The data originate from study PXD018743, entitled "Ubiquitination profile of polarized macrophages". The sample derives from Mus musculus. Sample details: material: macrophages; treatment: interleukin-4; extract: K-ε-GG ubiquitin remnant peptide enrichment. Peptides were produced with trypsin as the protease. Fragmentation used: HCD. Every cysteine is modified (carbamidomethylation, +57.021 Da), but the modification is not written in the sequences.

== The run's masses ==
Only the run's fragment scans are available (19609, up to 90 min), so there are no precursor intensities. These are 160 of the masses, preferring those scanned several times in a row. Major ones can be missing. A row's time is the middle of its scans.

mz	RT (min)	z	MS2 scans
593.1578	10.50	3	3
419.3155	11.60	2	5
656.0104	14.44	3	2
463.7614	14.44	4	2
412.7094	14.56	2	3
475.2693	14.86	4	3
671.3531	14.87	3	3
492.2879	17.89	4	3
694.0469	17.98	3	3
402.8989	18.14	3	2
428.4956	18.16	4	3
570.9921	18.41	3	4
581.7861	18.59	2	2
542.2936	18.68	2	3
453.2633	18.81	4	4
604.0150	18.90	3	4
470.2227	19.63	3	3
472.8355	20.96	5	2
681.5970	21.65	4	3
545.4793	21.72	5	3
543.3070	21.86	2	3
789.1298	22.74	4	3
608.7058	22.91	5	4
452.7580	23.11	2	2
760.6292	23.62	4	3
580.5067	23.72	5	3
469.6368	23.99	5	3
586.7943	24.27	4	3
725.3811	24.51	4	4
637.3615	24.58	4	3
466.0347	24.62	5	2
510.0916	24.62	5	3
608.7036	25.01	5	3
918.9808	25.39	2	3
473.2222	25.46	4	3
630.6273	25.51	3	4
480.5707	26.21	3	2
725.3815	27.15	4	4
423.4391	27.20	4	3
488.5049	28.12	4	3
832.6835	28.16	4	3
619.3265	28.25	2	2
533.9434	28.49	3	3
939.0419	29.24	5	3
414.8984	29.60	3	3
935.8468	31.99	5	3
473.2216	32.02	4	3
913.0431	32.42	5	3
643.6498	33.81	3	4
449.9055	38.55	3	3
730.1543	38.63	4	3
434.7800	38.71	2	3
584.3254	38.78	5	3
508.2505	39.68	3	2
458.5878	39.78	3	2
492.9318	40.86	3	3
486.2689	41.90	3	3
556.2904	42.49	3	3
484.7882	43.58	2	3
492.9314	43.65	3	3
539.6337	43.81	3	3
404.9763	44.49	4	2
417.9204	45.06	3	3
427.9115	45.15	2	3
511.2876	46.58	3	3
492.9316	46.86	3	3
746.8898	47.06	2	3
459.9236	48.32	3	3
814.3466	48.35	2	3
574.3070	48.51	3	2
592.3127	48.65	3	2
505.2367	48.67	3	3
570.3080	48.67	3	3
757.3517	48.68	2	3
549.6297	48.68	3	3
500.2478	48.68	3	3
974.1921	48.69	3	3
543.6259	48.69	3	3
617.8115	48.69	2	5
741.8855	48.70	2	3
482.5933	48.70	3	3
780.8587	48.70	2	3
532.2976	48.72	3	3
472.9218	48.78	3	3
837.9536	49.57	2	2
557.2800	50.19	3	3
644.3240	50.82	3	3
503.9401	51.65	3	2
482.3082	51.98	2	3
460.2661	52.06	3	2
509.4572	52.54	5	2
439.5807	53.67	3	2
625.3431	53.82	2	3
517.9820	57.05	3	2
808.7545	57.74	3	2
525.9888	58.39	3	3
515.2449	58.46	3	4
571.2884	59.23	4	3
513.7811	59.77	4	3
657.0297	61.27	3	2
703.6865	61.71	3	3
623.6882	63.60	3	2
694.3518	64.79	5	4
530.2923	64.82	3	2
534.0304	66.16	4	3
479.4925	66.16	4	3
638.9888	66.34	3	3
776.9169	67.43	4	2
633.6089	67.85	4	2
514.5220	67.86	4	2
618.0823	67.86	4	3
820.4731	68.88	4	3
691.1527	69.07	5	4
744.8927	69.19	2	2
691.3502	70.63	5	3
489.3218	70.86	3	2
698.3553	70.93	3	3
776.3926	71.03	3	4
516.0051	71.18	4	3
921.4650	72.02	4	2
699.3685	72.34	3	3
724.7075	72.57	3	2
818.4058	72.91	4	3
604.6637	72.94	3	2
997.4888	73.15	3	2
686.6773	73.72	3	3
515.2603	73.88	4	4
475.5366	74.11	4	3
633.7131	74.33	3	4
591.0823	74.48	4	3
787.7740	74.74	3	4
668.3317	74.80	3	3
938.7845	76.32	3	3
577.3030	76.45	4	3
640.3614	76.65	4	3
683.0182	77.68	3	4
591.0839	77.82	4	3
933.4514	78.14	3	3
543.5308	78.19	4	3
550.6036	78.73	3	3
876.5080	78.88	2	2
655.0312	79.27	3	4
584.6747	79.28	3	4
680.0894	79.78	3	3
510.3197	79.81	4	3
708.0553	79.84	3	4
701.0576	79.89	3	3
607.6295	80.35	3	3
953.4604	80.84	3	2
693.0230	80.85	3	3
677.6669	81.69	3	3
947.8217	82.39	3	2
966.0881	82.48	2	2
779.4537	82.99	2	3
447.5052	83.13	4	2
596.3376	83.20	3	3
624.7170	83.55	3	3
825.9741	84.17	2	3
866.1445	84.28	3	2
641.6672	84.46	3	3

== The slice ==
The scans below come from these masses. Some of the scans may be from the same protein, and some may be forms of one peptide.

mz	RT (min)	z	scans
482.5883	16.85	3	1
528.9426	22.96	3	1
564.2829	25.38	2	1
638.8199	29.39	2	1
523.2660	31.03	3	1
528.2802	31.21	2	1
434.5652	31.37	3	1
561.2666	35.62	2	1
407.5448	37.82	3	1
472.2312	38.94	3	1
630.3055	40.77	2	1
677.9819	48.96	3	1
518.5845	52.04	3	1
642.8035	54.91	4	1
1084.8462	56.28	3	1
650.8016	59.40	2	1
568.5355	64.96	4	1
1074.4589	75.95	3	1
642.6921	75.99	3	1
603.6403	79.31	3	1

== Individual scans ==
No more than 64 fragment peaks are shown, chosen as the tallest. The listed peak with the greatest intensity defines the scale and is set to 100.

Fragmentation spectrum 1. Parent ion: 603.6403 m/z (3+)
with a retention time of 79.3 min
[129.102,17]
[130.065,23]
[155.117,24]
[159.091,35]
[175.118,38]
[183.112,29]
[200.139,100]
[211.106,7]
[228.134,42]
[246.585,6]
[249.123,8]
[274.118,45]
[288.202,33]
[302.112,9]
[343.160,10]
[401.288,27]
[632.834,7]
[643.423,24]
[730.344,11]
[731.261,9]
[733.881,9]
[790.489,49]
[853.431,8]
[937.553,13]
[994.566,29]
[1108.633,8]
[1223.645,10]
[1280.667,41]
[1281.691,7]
Putative peptide: no confident match

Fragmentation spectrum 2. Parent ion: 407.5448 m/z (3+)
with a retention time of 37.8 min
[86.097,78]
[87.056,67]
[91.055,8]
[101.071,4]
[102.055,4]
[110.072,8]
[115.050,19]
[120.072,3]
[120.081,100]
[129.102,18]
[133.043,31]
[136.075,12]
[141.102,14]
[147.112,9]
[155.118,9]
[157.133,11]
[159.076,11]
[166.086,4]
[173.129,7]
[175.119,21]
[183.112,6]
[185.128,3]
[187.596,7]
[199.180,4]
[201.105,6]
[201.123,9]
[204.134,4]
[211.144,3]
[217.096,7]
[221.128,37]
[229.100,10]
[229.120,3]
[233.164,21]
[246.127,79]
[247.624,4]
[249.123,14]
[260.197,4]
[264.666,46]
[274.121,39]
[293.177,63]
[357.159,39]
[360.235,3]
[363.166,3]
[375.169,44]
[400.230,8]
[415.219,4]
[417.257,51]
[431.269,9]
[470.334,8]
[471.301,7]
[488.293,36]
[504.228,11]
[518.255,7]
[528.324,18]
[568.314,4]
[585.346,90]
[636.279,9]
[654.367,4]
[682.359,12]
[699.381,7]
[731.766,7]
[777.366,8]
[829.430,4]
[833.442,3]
Putative peptide: CLTFNPAK(+114.04)R
Confidence in the match: 99%
Fragment ions: 120.081 (immonium F); 585.346 (y4+); 246.127 (a2+); 86.097 (immonium L/I); 87.056 (immonium N); 293.177 (y4++); 417.257 (y2+); 375.169 (b3+); 357.159 (b3-H2O+); 274.121 (b2+); 221.128 (int TF-CO); 488.293 (y3+); 133.043 (a1+); 175.119 (y1+); 249.123 (int TF); 682.359 (y5-NH3+); 504.228 (b4-H2O+); 636.279 (b5+); 400.230 (y2-NH3+); 415.219 (y6-NH3++); 568.314 (y4-NH3+); 829.430 (y6-NH3+); 363.166 (int TFN)

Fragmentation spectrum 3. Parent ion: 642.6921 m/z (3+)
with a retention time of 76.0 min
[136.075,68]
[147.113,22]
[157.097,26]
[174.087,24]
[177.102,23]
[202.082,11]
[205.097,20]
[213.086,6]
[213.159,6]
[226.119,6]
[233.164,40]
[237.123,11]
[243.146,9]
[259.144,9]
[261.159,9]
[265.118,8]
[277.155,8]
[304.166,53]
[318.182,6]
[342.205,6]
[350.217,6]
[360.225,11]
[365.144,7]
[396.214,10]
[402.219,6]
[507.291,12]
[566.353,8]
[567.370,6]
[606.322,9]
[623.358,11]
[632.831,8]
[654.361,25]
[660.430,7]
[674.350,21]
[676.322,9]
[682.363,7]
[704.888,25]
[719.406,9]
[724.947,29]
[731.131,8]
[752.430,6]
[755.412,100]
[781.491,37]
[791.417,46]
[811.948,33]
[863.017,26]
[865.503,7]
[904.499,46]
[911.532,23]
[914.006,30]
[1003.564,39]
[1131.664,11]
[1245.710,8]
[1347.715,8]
Putative peptide: VGFITYNKVLHFFNVK
Confidence in the match: 99%
Fragment ions: 755.412 (y12++); 136.075 (immonium Y); 304.166 (b3+); 791.417 (y6+); 904.499 (y7+); 233.164 (int FI-CO); 1003.564 (y8+); 811.948 (y13++); 914.006 (y15++); 157.097 (b2+); 704.888 (y11++); 654.361 (y5+); 177.102 (int GF-CO); 147.113 (y1+); 205.097 (int GF); 507.291 (y4+); 360.225 (y3+); 1131.664 (y9+); 623.358 (y10++); 237.123 (int TY-CO); 396.214 (y6++); 261.159 (int FI); 243.146 (int NK); 265.118 (int TY); 1245.710 (y10+); 318.182 (int GFI); 213.159 (int VL); 350.217 (int VLH)

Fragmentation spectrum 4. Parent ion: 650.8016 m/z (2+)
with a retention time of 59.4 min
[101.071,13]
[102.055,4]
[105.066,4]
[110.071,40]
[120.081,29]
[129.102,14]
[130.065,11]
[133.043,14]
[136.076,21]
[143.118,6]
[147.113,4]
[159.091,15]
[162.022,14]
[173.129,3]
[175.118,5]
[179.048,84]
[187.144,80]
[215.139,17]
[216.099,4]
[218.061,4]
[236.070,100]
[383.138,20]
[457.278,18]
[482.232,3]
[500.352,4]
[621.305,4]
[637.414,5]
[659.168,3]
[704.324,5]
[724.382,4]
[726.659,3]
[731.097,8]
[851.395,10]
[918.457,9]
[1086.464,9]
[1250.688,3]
Putative peptide: TLK(+114.04)STSWFGC
Confidence in the match: 99%
Fragment ions: 236.070 (y2+); 179.048 (y1+); 187.144 (a2+); 120.081 (immonium F); 383.138 (y3+); 457.278 (b3+); 215.139 (b2+); 159.091 (immonium W); 133.043 (immonium C(cam)); 1086.464 (y8+); 218.061 (y2-H2O+)

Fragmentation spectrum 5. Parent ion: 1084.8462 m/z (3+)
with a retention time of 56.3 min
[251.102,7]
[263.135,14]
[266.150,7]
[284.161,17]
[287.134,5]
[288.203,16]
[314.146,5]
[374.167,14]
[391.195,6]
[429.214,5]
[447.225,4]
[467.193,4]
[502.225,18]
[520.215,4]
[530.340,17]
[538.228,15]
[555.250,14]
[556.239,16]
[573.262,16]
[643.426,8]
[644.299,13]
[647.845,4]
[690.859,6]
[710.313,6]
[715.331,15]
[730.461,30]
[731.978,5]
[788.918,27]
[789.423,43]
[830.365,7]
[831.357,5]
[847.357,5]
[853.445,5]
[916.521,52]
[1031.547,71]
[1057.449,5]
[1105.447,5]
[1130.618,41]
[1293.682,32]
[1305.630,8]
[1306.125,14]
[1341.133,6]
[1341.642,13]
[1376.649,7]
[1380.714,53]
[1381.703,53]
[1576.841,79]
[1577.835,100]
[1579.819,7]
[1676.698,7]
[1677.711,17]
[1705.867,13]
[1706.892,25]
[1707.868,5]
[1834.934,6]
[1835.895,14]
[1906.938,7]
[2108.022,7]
Putative peptide: STGQQAAADGSTASNAEEPVSYVDGESLK(+114.04)LR
Confidence in the match: 99%
Fragment ions: 1577.835 (y13+ iso1); 1576.841 (y13+); 1031.547 (y8+); 1380.714 (y11+); 916.521 (y7+); 789.423 (y13++ iso1); 1130.618 (y9+); 1293.682 (y10+); 730.461 (y5+); 788.918 (y13++); 502.225 (b5+); 284.161 (int PVS); 530.340 (y3+); 556.239 (b6-NH3+); 573.262 (b6+); 288.203 (y2+); 715.331 (b8+); 555.250 (b6-H2O+); 374.167 (b4+); 644.299 (b7+); 1705.867 (y14+); 643.426 (y4+); 830.365 (b9+); 251.102 (int SY); 266.150 (int PVS-H2O); 1676.698 (b18+); 1834.934 (y15+); 690.859 (y11++); 287.134 (int TGQ); 1057.449 (b12-H2O+); 853.445 (y14++); 314.146 (int GQQ); 447.225 (int PVSY)

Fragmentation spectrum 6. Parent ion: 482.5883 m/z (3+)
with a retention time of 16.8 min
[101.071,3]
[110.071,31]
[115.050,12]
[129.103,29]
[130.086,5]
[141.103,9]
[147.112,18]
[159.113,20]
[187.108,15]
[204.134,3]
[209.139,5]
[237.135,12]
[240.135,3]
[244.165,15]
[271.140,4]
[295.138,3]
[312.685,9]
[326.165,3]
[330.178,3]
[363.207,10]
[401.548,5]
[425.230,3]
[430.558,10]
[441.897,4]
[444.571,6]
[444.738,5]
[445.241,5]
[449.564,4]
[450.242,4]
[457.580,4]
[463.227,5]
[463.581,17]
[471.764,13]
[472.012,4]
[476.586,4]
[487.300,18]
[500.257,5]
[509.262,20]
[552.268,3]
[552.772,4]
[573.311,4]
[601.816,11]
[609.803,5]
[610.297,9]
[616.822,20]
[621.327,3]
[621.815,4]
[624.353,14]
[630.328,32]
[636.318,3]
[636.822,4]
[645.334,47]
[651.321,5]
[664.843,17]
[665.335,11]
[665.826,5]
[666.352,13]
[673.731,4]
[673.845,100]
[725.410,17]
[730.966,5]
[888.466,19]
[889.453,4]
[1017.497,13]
Putative peptide: VSK(+114.04)EYTHSRPK
Confidence in the match: 99%
Fragment ions: 673.845 (y10++); 630.328 (y9++); 110.071 (immonium H); 129.103 (y1-H2O+); 509.262 (y8++); 159.113 (a2+); 888.466 (y7+); 487.300 (y4+); 147.112 (y1+); 664.843 (y10-H2O++); 725.410 (y6+); 187.108 (b2+); 244.165 (y2+); 624.353 (y5+); 1017.497 (y8+); 665.335 (y10-NH3++); 363.207 (y6++); 312.685 (y5++); 445.241 (y7++ iso1); 130.086 (y1-NH3+); 500.257 (y8-H2O++); 444.738 (y7++); 621.815 (y9-NH3++); 476.586 (prec-H2O+++); 449.564 (y10+++); 330.178 (int SK(+114.04)); 621.327 (y9-H2O++)

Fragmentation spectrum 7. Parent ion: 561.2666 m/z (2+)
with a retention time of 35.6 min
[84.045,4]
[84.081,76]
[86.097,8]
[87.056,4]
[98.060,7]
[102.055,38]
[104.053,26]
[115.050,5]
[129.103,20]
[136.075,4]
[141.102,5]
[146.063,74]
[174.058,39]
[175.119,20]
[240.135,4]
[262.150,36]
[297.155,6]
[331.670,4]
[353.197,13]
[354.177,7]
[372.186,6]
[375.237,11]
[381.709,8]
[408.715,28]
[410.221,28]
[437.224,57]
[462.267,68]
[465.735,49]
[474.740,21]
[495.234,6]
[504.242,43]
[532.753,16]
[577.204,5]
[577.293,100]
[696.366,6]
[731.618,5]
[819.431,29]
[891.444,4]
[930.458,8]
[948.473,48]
Putative peptide: (+42.01)-MEK(+114.04)DSLSR
Confidence in the match: 99%
Fragment ions: 577.293 (y5+); 146.063 (a1+); 462.267 (y4+); 465.735 (y7-H2O++); 948.473 (y7+); 174.058 (b1+); 102.055 (immonium E); 262.150 (y2+); 819.431 (y6+); 410.221 (y6++); 104.053 (immonium M); 474.740 (y7++); 175.119 (y1+); 375.237 (y3+); 86.097 (immonium L/I); 930.458 (y7-H2O+); 354.177 (int EK(+114.04)-H2O); 372.186 (int EK(+114.04)); 84.045 (immonium E-H2O)

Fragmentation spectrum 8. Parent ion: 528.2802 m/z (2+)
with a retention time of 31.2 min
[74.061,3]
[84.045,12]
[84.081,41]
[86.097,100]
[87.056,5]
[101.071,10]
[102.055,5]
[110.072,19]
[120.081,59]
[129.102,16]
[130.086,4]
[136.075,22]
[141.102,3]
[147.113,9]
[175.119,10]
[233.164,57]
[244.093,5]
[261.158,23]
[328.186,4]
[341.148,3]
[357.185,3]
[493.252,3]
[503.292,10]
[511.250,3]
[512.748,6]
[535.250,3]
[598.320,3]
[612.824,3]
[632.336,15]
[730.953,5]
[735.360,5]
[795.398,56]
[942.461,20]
Putative peptide: LFYEK(+114.04)NK
Confidence in the match: 99%
Fragment ions: 86.097 (immonium L/I); 120.081 (immonium F); 233.164 (a2+); 795.398 (b5+); 84.081 (immonium K-NH3); 261.158 (b2+); 136.075 (immonium Y); 942.461 (y6+); 129.102 (y1-H2O+); 632.336 (y4+); 84.045 (immonium E-H2O); 503.292 (y3+); 147.113 (y1+); 87.056 (immonium N); 102.055 (immonium E); 130.086 (y1-NH3+); 357.185 (int K(+114.04)N); 535.250 (b4-H2O+)

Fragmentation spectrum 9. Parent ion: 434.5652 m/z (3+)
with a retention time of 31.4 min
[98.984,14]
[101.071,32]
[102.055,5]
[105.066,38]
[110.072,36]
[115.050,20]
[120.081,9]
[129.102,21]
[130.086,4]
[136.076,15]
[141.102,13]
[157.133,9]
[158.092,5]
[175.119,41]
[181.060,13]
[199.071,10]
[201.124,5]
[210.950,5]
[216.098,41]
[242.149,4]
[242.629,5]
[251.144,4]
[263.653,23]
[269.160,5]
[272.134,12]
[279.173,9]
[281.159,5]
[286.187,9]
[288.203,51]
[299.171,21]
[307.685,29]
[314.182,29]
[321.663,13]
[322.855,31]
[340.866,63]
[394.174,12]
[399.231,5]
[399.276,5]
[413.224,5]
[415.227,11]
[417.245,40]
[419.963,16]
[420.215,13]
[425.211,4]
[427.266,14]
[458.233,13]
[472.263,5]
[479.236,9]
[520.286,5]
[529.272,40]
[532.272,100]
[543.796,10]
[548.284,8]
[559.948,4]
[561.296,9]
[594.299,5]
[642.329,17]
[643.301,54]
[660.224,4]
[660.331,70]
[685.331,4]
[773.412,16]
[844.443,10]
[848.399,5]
Putative peptide: SQK(+114.04)AIQDEIR
Confidence in the match: 99%
Fragment ions: 532.272 (y4+); 660.331 (y5+); 643.301 (y5-NH3+); 288.203 (y2+); 216.098 (b2+); 175.119 (y1+); 417.245 (y3+); 529.272 (b4+); 101.071 (immonium Q); 314.182 (int K(+114.04)A); 773.412 (y6+); 427.266 (int K(+114.04)AI); 458.233 (b3+); 321.663 (y5-H2O++); 844.443 (y7+); 199.071 (b2-NH3+); 543.796 (y8++); 286.187 (int K(+114.04)A-CO); 102.055 (immonium E); 158.092 (y1-NH3+); 399.231 (y3-H2O+); 242.149 (int IQ)

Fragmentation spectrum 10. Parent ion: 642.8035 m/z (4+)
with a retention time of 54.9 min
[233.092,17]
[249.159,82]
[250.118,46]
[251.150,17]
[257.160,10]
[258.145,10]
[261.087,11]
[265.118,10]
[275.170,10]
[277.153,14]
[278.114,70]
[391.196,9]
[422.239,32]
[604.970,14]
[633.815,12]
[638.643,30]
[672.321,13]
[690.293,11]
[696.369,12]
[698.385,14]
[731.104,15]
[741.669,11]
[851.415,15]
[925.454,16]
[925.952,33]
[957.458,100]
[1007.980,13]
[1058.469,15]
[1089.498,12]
Putative peptide: IYNYTPDM(+15.99)K(+114.04)REDVDYIFQK
Confidence in the match: 90%
Fragment ions: 957.458 (y14++); 249.159 (a2+); 278.114 (int YN); 250.118 (int YN-CO); 925.952 (y14-CH4SO++ iso1); 422.239 (y3+); 638.643 (y14+++); 925.454 (y14-CH4SO++); 851.415 (y12++); 277.153 (b2+); 698.385 (y5+); 1007.980 (y15++); 672.321 (y15+++); 257.160 (y2-H2O+); 258.145 (y2-NH3+); 265.118 (int YT); 275.170 (y2+); 391.196 (b3+)

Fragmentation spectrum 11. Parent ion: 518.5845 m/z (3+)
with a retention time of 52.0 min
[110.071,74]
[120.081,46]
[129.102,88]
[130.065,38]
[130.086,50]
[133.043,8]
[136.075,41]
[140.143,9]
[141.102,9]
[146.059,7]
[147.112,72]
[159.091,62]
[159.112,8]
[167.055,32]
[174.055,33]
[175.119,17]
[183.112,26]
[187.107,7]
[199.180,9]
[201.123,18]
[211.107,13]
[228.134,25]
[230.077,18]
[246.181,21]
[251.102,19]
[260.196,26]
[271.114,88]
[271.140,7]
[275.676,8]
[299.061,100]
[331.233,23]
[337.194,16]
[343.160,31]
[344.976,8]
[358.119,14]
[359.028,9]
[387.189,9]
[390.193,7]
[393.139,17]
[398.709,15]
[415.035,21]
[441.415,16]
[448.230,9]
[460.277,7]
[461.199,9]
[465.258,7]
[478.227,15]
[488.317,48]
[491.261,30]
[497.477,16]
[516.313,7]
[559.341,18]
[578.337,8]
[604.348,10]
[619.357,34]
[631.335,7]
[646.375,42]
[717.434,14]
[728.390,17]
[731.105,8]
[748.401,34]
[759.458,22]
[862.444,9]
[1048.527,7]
Putative peptide: LNDYWNEMK(+114.04)VK
Confidence in the match: 99%
Fragment ions: 129.102 (y1-H2O+); 147.112 (y1+); 159.091 (immonium W); 130.086 (y1-NH3+); 488.317 (y3+); 136.075 (immonium Y); 619.357 (y4+); 748.401 (y5+); 343.160 (b3+); 228.134 (b2+); 246.181 (y2+); 393.139 (int NDY); 211.107 (b2-NH3+); 862.444 (y6+); 1048.527 (y7+)

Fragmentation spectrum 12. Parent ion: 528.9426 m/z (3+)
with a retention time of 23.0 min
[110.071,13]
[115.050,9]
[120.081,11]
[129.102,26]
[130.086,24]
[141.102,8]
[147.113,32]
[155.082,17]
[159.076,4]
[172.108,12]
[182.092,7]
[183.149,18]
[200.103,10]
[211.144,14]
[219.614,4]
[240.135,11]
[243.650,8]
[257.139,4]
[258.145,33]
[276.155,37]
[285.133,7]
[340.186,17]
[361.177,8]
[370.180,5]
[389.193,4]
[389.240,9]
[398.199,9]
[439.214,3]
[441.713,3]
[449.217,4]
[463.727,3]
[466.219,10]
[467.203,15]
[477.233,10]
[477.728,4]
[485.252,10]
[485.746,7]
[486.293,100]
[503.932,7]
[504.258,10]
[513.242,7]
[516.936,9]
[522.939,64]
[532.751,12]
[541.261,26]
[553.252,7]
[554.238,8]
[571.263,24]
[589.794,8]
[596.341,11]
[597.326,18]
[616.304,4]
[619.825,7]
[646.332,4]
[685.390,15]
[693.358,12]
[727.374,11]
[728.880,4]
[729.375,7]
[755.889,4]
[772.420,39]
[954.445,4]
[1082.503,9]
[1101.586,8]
Putative peptide: QAFHSK(+114.04)SAQPIEK
Confidence in the match: 99%
Fragment ions: 486.293 (y4+); 522.939 (prec-H2O+++); 772.420 (y7+); 276.155 (y2+); 258.145 (y2-H2O+); 147.113 (y1+); 541.261 (b9-H2O++); 129.102 (y1-H2O+); 571.263 (b5+); 130.086 (y1-NH3+); 597.326 (y5-NH3+); 183.149 (int PI-CO); 340.186 (int PIE); 685.390 (y6+); 467.203 (b4-NH3+); 211.144 (int PI); 110.071 (immonium H); 172.108 (a2+); 693.358 (y11++); 596.341 (y5-H2O+); 120.081 (immonium F); 466.219 (b4-H2O+); 477.233 (b8-H2O++); 200.103 (b2+); 398.199 (b6-H2O++); 389.240 (y3+); 1082.503 (b9-NH3+); 554.238 (b5-NH3+); 1101.586 (y9+); 243.650 (y4++); 589.794 (b10-H2O++); 285.133 (int FH); 553.252 (b5-H2O+); 619.825 (y10++); 182.092 (b2-H2O+); 729.375 (y12++ iso1); 646.332 (b11-H2O++); 728.880 (y12++); 477.728 (b8-NH3++); 159.076 (int SA); 954.445 (b8-NH3+); 257.139 (int FH-CO); 441.713 (b7-H2O++)

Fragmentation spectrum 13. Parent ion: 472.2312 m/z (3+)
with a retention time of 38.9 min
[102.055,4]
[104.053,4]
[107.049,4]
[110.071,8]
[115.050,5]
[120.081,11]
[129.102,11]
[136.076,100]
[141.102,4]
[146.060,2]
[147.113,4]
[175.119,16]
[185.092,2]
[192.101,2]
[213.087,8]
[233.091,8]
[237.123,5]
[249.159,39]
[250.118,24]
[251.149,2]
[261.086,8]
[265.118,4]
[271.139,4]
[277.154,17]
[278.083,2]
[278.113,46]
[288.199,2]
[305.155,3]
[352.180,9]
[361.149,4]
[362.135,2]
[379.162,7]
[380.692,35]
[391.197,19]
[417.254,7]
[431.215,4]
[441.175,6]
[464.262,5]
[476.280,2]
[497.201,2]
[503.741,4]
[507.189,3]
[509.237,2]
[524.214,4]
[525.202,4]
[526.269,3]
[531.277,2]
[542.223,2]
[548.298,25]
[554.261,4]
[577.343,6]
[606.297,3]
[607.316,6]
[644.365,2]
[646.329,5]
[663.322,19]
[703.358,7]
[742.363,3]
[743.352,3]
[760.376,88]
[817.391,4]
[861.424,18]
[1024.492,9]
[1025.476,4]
Relative to scan 10, the neutral mass is about 1153.51 Da lighter. The peaks in common include that scan's b2+ and b3+. Shifted by that mass, divided by the ion's charge: scan 10's y14++ to 380.692 (y5++ here), y15++ to 431.215 (y6++ here).
Putative peptide: IYNYTPDMK(+114.04)R
Confidence in the match: 99%
Fragment ions: 136.076 (immonium Y); 760.376 (y5+); 278.113 (int YN); 249.159 (a2+); 380.692 (y5++); 548.298 (y3+); 250.118 (int YN-CO); 391.197 (b3+); 663.322 (y4+); 861.424 (y6+); 277.154 (b2+); 175.119 (y1+); 1024.492 (y7+); 213.087 (int PD); 379.162 (int NYT); 417.254 (y2+); 441.175 (int YNY); 237.123 (int YT-CO); 265.118 (int YT); 361.149 (int NYT-H2O); 104.053 (immonium M); 431.215 (y6++); 503.741 (y7-H2O++); 554.261 (b4+); 743.352 (y5-NH3+); 742.363 (y5-H2O+); 526.269 (a4+); 185.092 (int PD-CO); 542.223 (int YNYT)

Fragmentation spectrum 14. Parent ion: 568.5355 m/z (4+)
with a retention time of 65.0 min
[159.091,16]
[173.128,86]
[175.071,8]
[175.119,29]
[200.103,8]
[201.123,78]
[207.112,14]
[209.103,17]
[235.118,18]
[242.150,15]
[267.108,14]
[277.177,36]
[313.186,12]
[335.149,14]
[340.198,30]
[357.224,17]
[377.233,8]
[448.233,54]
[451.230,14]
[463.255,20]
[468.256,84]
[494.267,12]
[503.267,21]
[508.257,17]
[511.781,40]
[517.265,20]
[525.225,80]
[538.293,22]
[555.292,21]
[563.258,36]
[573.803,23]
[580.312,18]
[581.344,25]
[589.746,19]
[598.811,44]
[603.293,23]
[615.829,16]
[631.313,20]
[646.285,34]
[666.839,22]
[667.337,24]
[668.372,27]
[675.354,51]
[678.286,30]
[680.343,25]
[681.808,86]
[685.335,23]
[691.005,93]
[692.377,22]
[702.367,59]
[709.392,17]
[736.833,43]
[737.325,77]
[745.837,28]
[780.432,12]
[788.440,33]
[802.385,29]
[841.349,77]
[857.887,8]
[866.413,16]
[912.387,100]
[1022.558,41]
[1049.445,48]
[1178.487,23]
Putative peptide: LSPK(+114.04)QIQALEHAYDDLCR
Confidence in the match: 99%
Fragment ions: 912.387 (y7+); 691.005 (y16+++); 173.128 (a2+); 681.808 (y11++); 468.256 (int PK(+114.04)Q); 525.225 (y8++); 201.123 (b2+); 737.325 (y12-NH3++); 841.349 (y6+); 448.233 (y3+); 1049.445 (y8+); 736.833 (y12-H2O++); 563.258 (y4+); 646.285 (y10++); 678.286 (y5+); 340.198 (int PK(+114.04)); 175.119 (y1+); 802.385 (y13++); 745.837 (y12++); 668.372 (b5+); 581.344 (int PK(+114.04)QI); 1178.487 (y9+); 555.292 (int SPK(+114.04)Q); 589.746 (y9++); 209.103 (int HA); 866.413 (y14++); 242.150 (int QI); 267.108 (int EH); 335.149 (y2+); 451.230 (int ALEH); 313.186 (int IQA); 780.432 (int PK(+114.04)QIQA); 200.103 (int QA); 857.887 (y14-NH3++)

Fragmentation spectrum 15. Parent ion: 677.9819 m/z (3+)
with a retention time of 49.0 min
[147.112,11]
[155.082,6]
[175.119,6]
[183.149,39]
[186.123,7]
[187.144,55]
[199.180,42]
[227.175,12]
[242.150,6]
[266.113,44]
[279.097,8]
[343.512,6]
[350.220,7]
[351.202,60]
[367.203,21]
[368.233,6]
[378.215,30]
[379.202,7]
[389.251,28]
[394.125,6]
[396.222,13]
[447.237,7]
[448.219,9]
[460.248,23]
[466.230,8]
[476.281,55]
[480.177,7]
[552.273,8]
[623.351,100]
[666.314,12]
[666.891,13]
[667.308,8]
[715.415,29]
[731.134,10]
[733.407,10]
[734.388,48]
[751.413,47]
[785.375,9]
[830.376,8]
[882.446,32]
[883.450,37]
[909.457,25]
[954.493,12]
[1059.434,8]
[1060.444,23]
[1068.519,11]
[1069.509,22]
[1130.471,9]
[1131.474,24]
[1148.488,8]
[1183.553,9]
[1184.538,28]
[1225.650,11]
Putative peptide: unknown

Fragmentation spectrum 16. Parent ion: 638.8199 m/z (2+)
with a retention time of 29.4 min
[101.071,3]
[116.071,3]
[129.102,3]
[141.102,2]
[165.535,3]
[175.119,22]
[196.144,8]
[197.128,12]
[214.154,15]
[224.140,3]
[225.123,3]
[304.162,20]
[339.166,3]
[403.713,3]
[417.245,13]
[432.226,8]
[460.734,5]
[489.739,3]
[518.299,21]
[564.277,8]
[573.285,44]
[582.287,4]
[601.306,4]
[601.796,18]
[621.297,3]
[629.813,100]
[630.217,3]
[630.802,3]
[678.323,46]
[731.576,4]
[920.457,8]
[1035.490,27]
Putative peptide: QLDK(+114.04)CTIER
Confidence in the match: 99%
Fragment ions: 629.813 (prec-H2O++); 678.323 (y5+); 1035.490 (y7+); 175.119 (y1+); 518.299 (y4+); 304.162 (y2+); 214.154 (a2+); 417.245 (y3+); 920.457 (y6+); 460.734 (y6++); 582.287 (b4-NH3+); 224.140 (b2-H2O+); 101.071 (a1+); 339.166 (b3-H2O+); 225.123 (b2-NH3+)

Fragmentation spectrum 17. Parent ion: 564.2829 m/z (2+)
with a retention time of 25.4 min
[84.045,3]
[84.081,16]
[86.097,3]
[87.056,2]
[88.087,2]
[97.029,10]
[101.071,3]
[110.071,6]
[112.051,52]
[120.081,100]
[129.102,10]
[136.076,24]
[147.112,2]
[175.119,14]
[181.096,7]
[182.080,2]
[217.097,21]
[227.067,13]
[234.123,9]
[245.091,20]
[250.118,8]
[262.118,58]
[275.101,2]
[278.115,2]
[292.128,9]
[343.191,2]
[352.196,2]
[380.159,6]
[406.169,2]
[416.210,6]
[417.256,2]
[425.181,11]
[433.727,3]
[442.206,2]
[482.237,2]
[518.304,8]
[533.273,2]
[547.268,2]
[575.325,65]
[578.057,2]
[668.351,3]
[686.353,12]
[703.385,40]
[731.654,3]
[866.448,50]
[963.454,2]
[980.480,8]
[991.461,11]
Putative peptide: FNYQGTK(+114.04)R
Confidence in the match: 99%
Fragment ions: 120.081 (immonium F); 575.325 (y4+); 262.118 (b2+); 866.448 (y6+); 703.385 (y5+); 136.076 (immonium Y); 245.091 (b2-NH3+); 175.119 (y1+); 686.353 (y5-NH3+); 425.181 (b3+); 292.128 (int YQ); 234.123 (a2+); 518.304 (y3+); 980.480 (y7+); 250.118 (int NY-CO); 101.071 (immonium Q); 84.045 (immonium Q-NH3); 433.727 (y6++); 963.454 (y7-NH3+); 87.056 (immonium N); 417.256 (y2+); 278.115 (int NY); 352.196 (y5++); 343.191 (y5-H2O++); 482.237 (y7-NH3++); 406.169 (int NYQ)

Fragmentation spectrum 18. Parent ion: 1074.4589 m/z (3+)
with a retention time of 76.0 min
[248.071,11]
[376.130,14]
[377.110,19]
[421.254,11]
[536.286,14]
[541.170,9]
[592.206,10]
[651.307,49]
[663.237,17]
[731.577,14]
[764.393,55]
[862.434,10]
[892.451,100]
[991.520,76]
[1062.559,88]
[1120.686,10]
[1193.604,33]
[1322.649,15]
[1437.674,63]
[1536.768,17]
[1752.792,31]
Putative peptide: SECSQASCTESK(+114.04)SEVDEMAVQLDDVFR
Confidence in the match: 99%
Fragment ions: 892.451 (y7+); 1062.559 (y9+); 991.520 (y8+); 1437.674 (y12+); 764.393 (y6+); 651.307 (y5+); 1193.604 (y10+); 1752.792 (y15+); 377.110 (b3+); 663.237 (b6+); 1322.649 (y11+); 376.130 (int CSQ); 536.286 (y4+); 248.071 (int CS); 421.254 (y3+); 592.206 (b5+)

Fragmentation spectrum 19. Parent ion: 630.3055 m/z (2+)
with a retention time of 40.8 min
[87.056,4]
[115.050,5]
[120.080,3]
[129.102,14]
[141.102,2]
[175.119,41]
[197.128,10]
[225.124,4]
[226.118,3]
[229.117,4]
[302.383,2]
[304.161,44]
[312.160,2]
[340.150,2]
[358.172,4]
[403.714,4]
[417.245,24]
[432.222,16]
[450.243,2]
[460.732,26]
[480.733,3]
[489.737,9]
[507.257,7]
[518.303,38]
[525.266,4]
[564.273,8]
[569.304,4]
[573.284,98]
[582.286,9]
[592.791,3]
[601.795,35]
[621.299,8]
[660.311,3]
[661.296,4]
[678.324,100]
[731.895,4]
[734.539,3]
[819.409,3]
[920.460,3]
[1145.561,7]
Relative to scan 16, this peptide measures about 17.03 Da lighter. Recurring here: that scan's y1+, y2+, y3+, y5+, y6+ and y6++.
Putative peptide: (-17.03)-QLDK(+114.04)CTIER
Confidence in the match: 99%
Fragment ions: 678.324 (y5+); 304.161 (y2+); 175.119 (y1+); 460.732 (y6++); 417.245 (y3+); 197.128 (a2+); 582.286 (b4+); 564.273 (b4-H2O+); 621.299 (prec-H2O++); 225.124 (b2+); 358.172 (int DK(+114.04)); 229.117 (int LD); 661.296 (y5-NH3+); 920.460 (y6+); 660.311 (y5-H2O+); 340.150 (b3+)

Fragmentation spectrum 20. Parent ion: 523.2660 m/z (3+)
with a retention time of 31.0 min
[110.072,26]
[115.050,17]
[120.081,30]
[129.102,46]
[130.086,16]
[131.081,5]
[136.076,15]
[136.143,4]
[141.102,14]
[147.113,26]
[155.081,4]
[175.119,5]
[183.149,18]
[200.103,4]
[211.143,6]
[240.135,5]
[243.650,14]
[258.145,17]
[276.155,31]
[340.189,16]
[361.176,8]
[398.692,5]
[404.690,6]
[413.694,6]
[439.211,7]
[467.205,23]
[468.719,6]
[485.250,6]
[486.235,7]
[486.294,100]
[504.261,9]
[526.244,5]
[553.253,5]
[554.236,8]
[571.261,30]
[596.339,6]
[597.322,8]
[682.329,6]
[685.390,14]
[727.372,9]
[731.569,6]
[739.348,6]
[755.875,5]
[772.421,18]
Relative to scan 12, the neutral mass is about 17.03 Da lighter. Shared peaks include scan 12's y1+, y2+, y4+, y4++, y6+ and y7+. Moved by the same mass: that scan's b5+ to 554.236.
Putative peptide: (-17.03)-QAFHSK(+114.04)SAQPIEK
Confidence in the match: 99%
Fragment ions: 486.294 (y4+); 129.102 (y1-H2O+); 276.155 (y2+); 120.081 (immonium F); 147.113 (y1+); 110.072 (immonium H); 467.205 (b4+); 772.421 (y7+); 183.149 (int PI-CO); 258.145 (y2-H2O+); 130.086 (y1-NH3+); 340.189 (int PIE); 243.650 (y4++); 685.390 (y6+); 597.322 (y5-NH3+); 554.236 (b5+); 439.211 (a4+); 596.339 (y5-H2O+); 211.143 (int PI); 468.719 (b8-H2O++); 526.244 (a5+); 398.692 (b6++); 200.103 (int AQ); 155.081 (a2+)

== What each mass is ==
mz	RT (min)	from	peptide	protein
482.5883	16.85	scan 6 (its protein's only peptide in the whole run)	VSK(+114.04)EYTHSRPK	Tnfaip8l2 (rests on one peptide)
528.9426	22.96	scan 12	QAFHSK(+114.04)SAQPIEK	Cdk6
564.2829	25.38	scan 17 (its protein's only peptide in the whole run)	FNYQGTK(+114.04)R	Ncln (rests on one peptide)
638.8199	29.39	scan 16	QLDK(+114.04)CTIER	Morc3
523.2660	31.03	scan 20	(-17.03)-QAFHSK(+114.04)SAQPIEK	Cdk6
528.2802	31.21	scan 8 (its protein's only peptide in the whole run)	LFYEK(+114.04)NK	Ulk1 (rests on one peptide)
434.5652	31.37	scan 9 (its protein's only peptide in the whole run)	SQK(+114.04)AIQDEIR	Mad2l1 (rests on one peptide)
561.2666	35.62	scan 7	(+42.01)-MEK(+114.04)DSLSR	Cdk6
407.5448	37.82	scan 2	CLTFNPAK(+114.04)R	Cdk6
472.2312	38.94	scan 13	IYNYTPDMK(+114.04)R	Mmp12
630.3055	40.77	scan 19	(-17.03)-QLDK(+114.04)CTIER	Morc3
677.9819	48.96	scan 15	unassigned	-
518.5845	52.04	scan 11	LNDYWNEMK(+114.04)VK	Morc3
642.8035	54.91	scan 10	IYNYTPDM(+15.99)K(+114.04)REDVDYIFQK	Mmp12
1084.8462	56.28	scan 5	STGQQAAADGSTASNAEEPVSYVDGESLK(+114.04)LR	Morc3
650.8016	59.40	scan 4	TLK(+114.04)STSWFGC	Mmp12
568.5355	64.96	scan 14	LSPK(+114.04)QIQALEHAYDDLCR	Atg7
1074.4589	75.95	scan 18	SECSQASCTESK(+114.04)SEVDEMAVQLDDVFR	Morc3
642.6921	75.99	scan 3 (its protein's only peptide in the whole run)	VGFITYNKVLHFFNVK	Sec24d (rests on one peptide)
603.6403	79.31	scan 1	unassigned	-

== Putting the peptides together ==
- Scans 2, 7, 12 and 20: 3 peptides of Cyclin-dependent kinase 6 (Cdk6, Q64261). These scans cover residues 1-8, 252-264 and 280-288 of its 326 residues.
- Scans 4, 10 and 13: 3 peptides of Macrophage metalloelastase (Mmp12, P34960). These scans cover residues 122-140 and 464-473 of its 473 residues.
- Scans 5, 11, 16, 18 and 19: 4 peptides of MORC family CW-type zinc finger protein 3 (Morc3, F7BJB9). These scans cover residues 378-388, 798-833 and 866-896 of its 942 residues.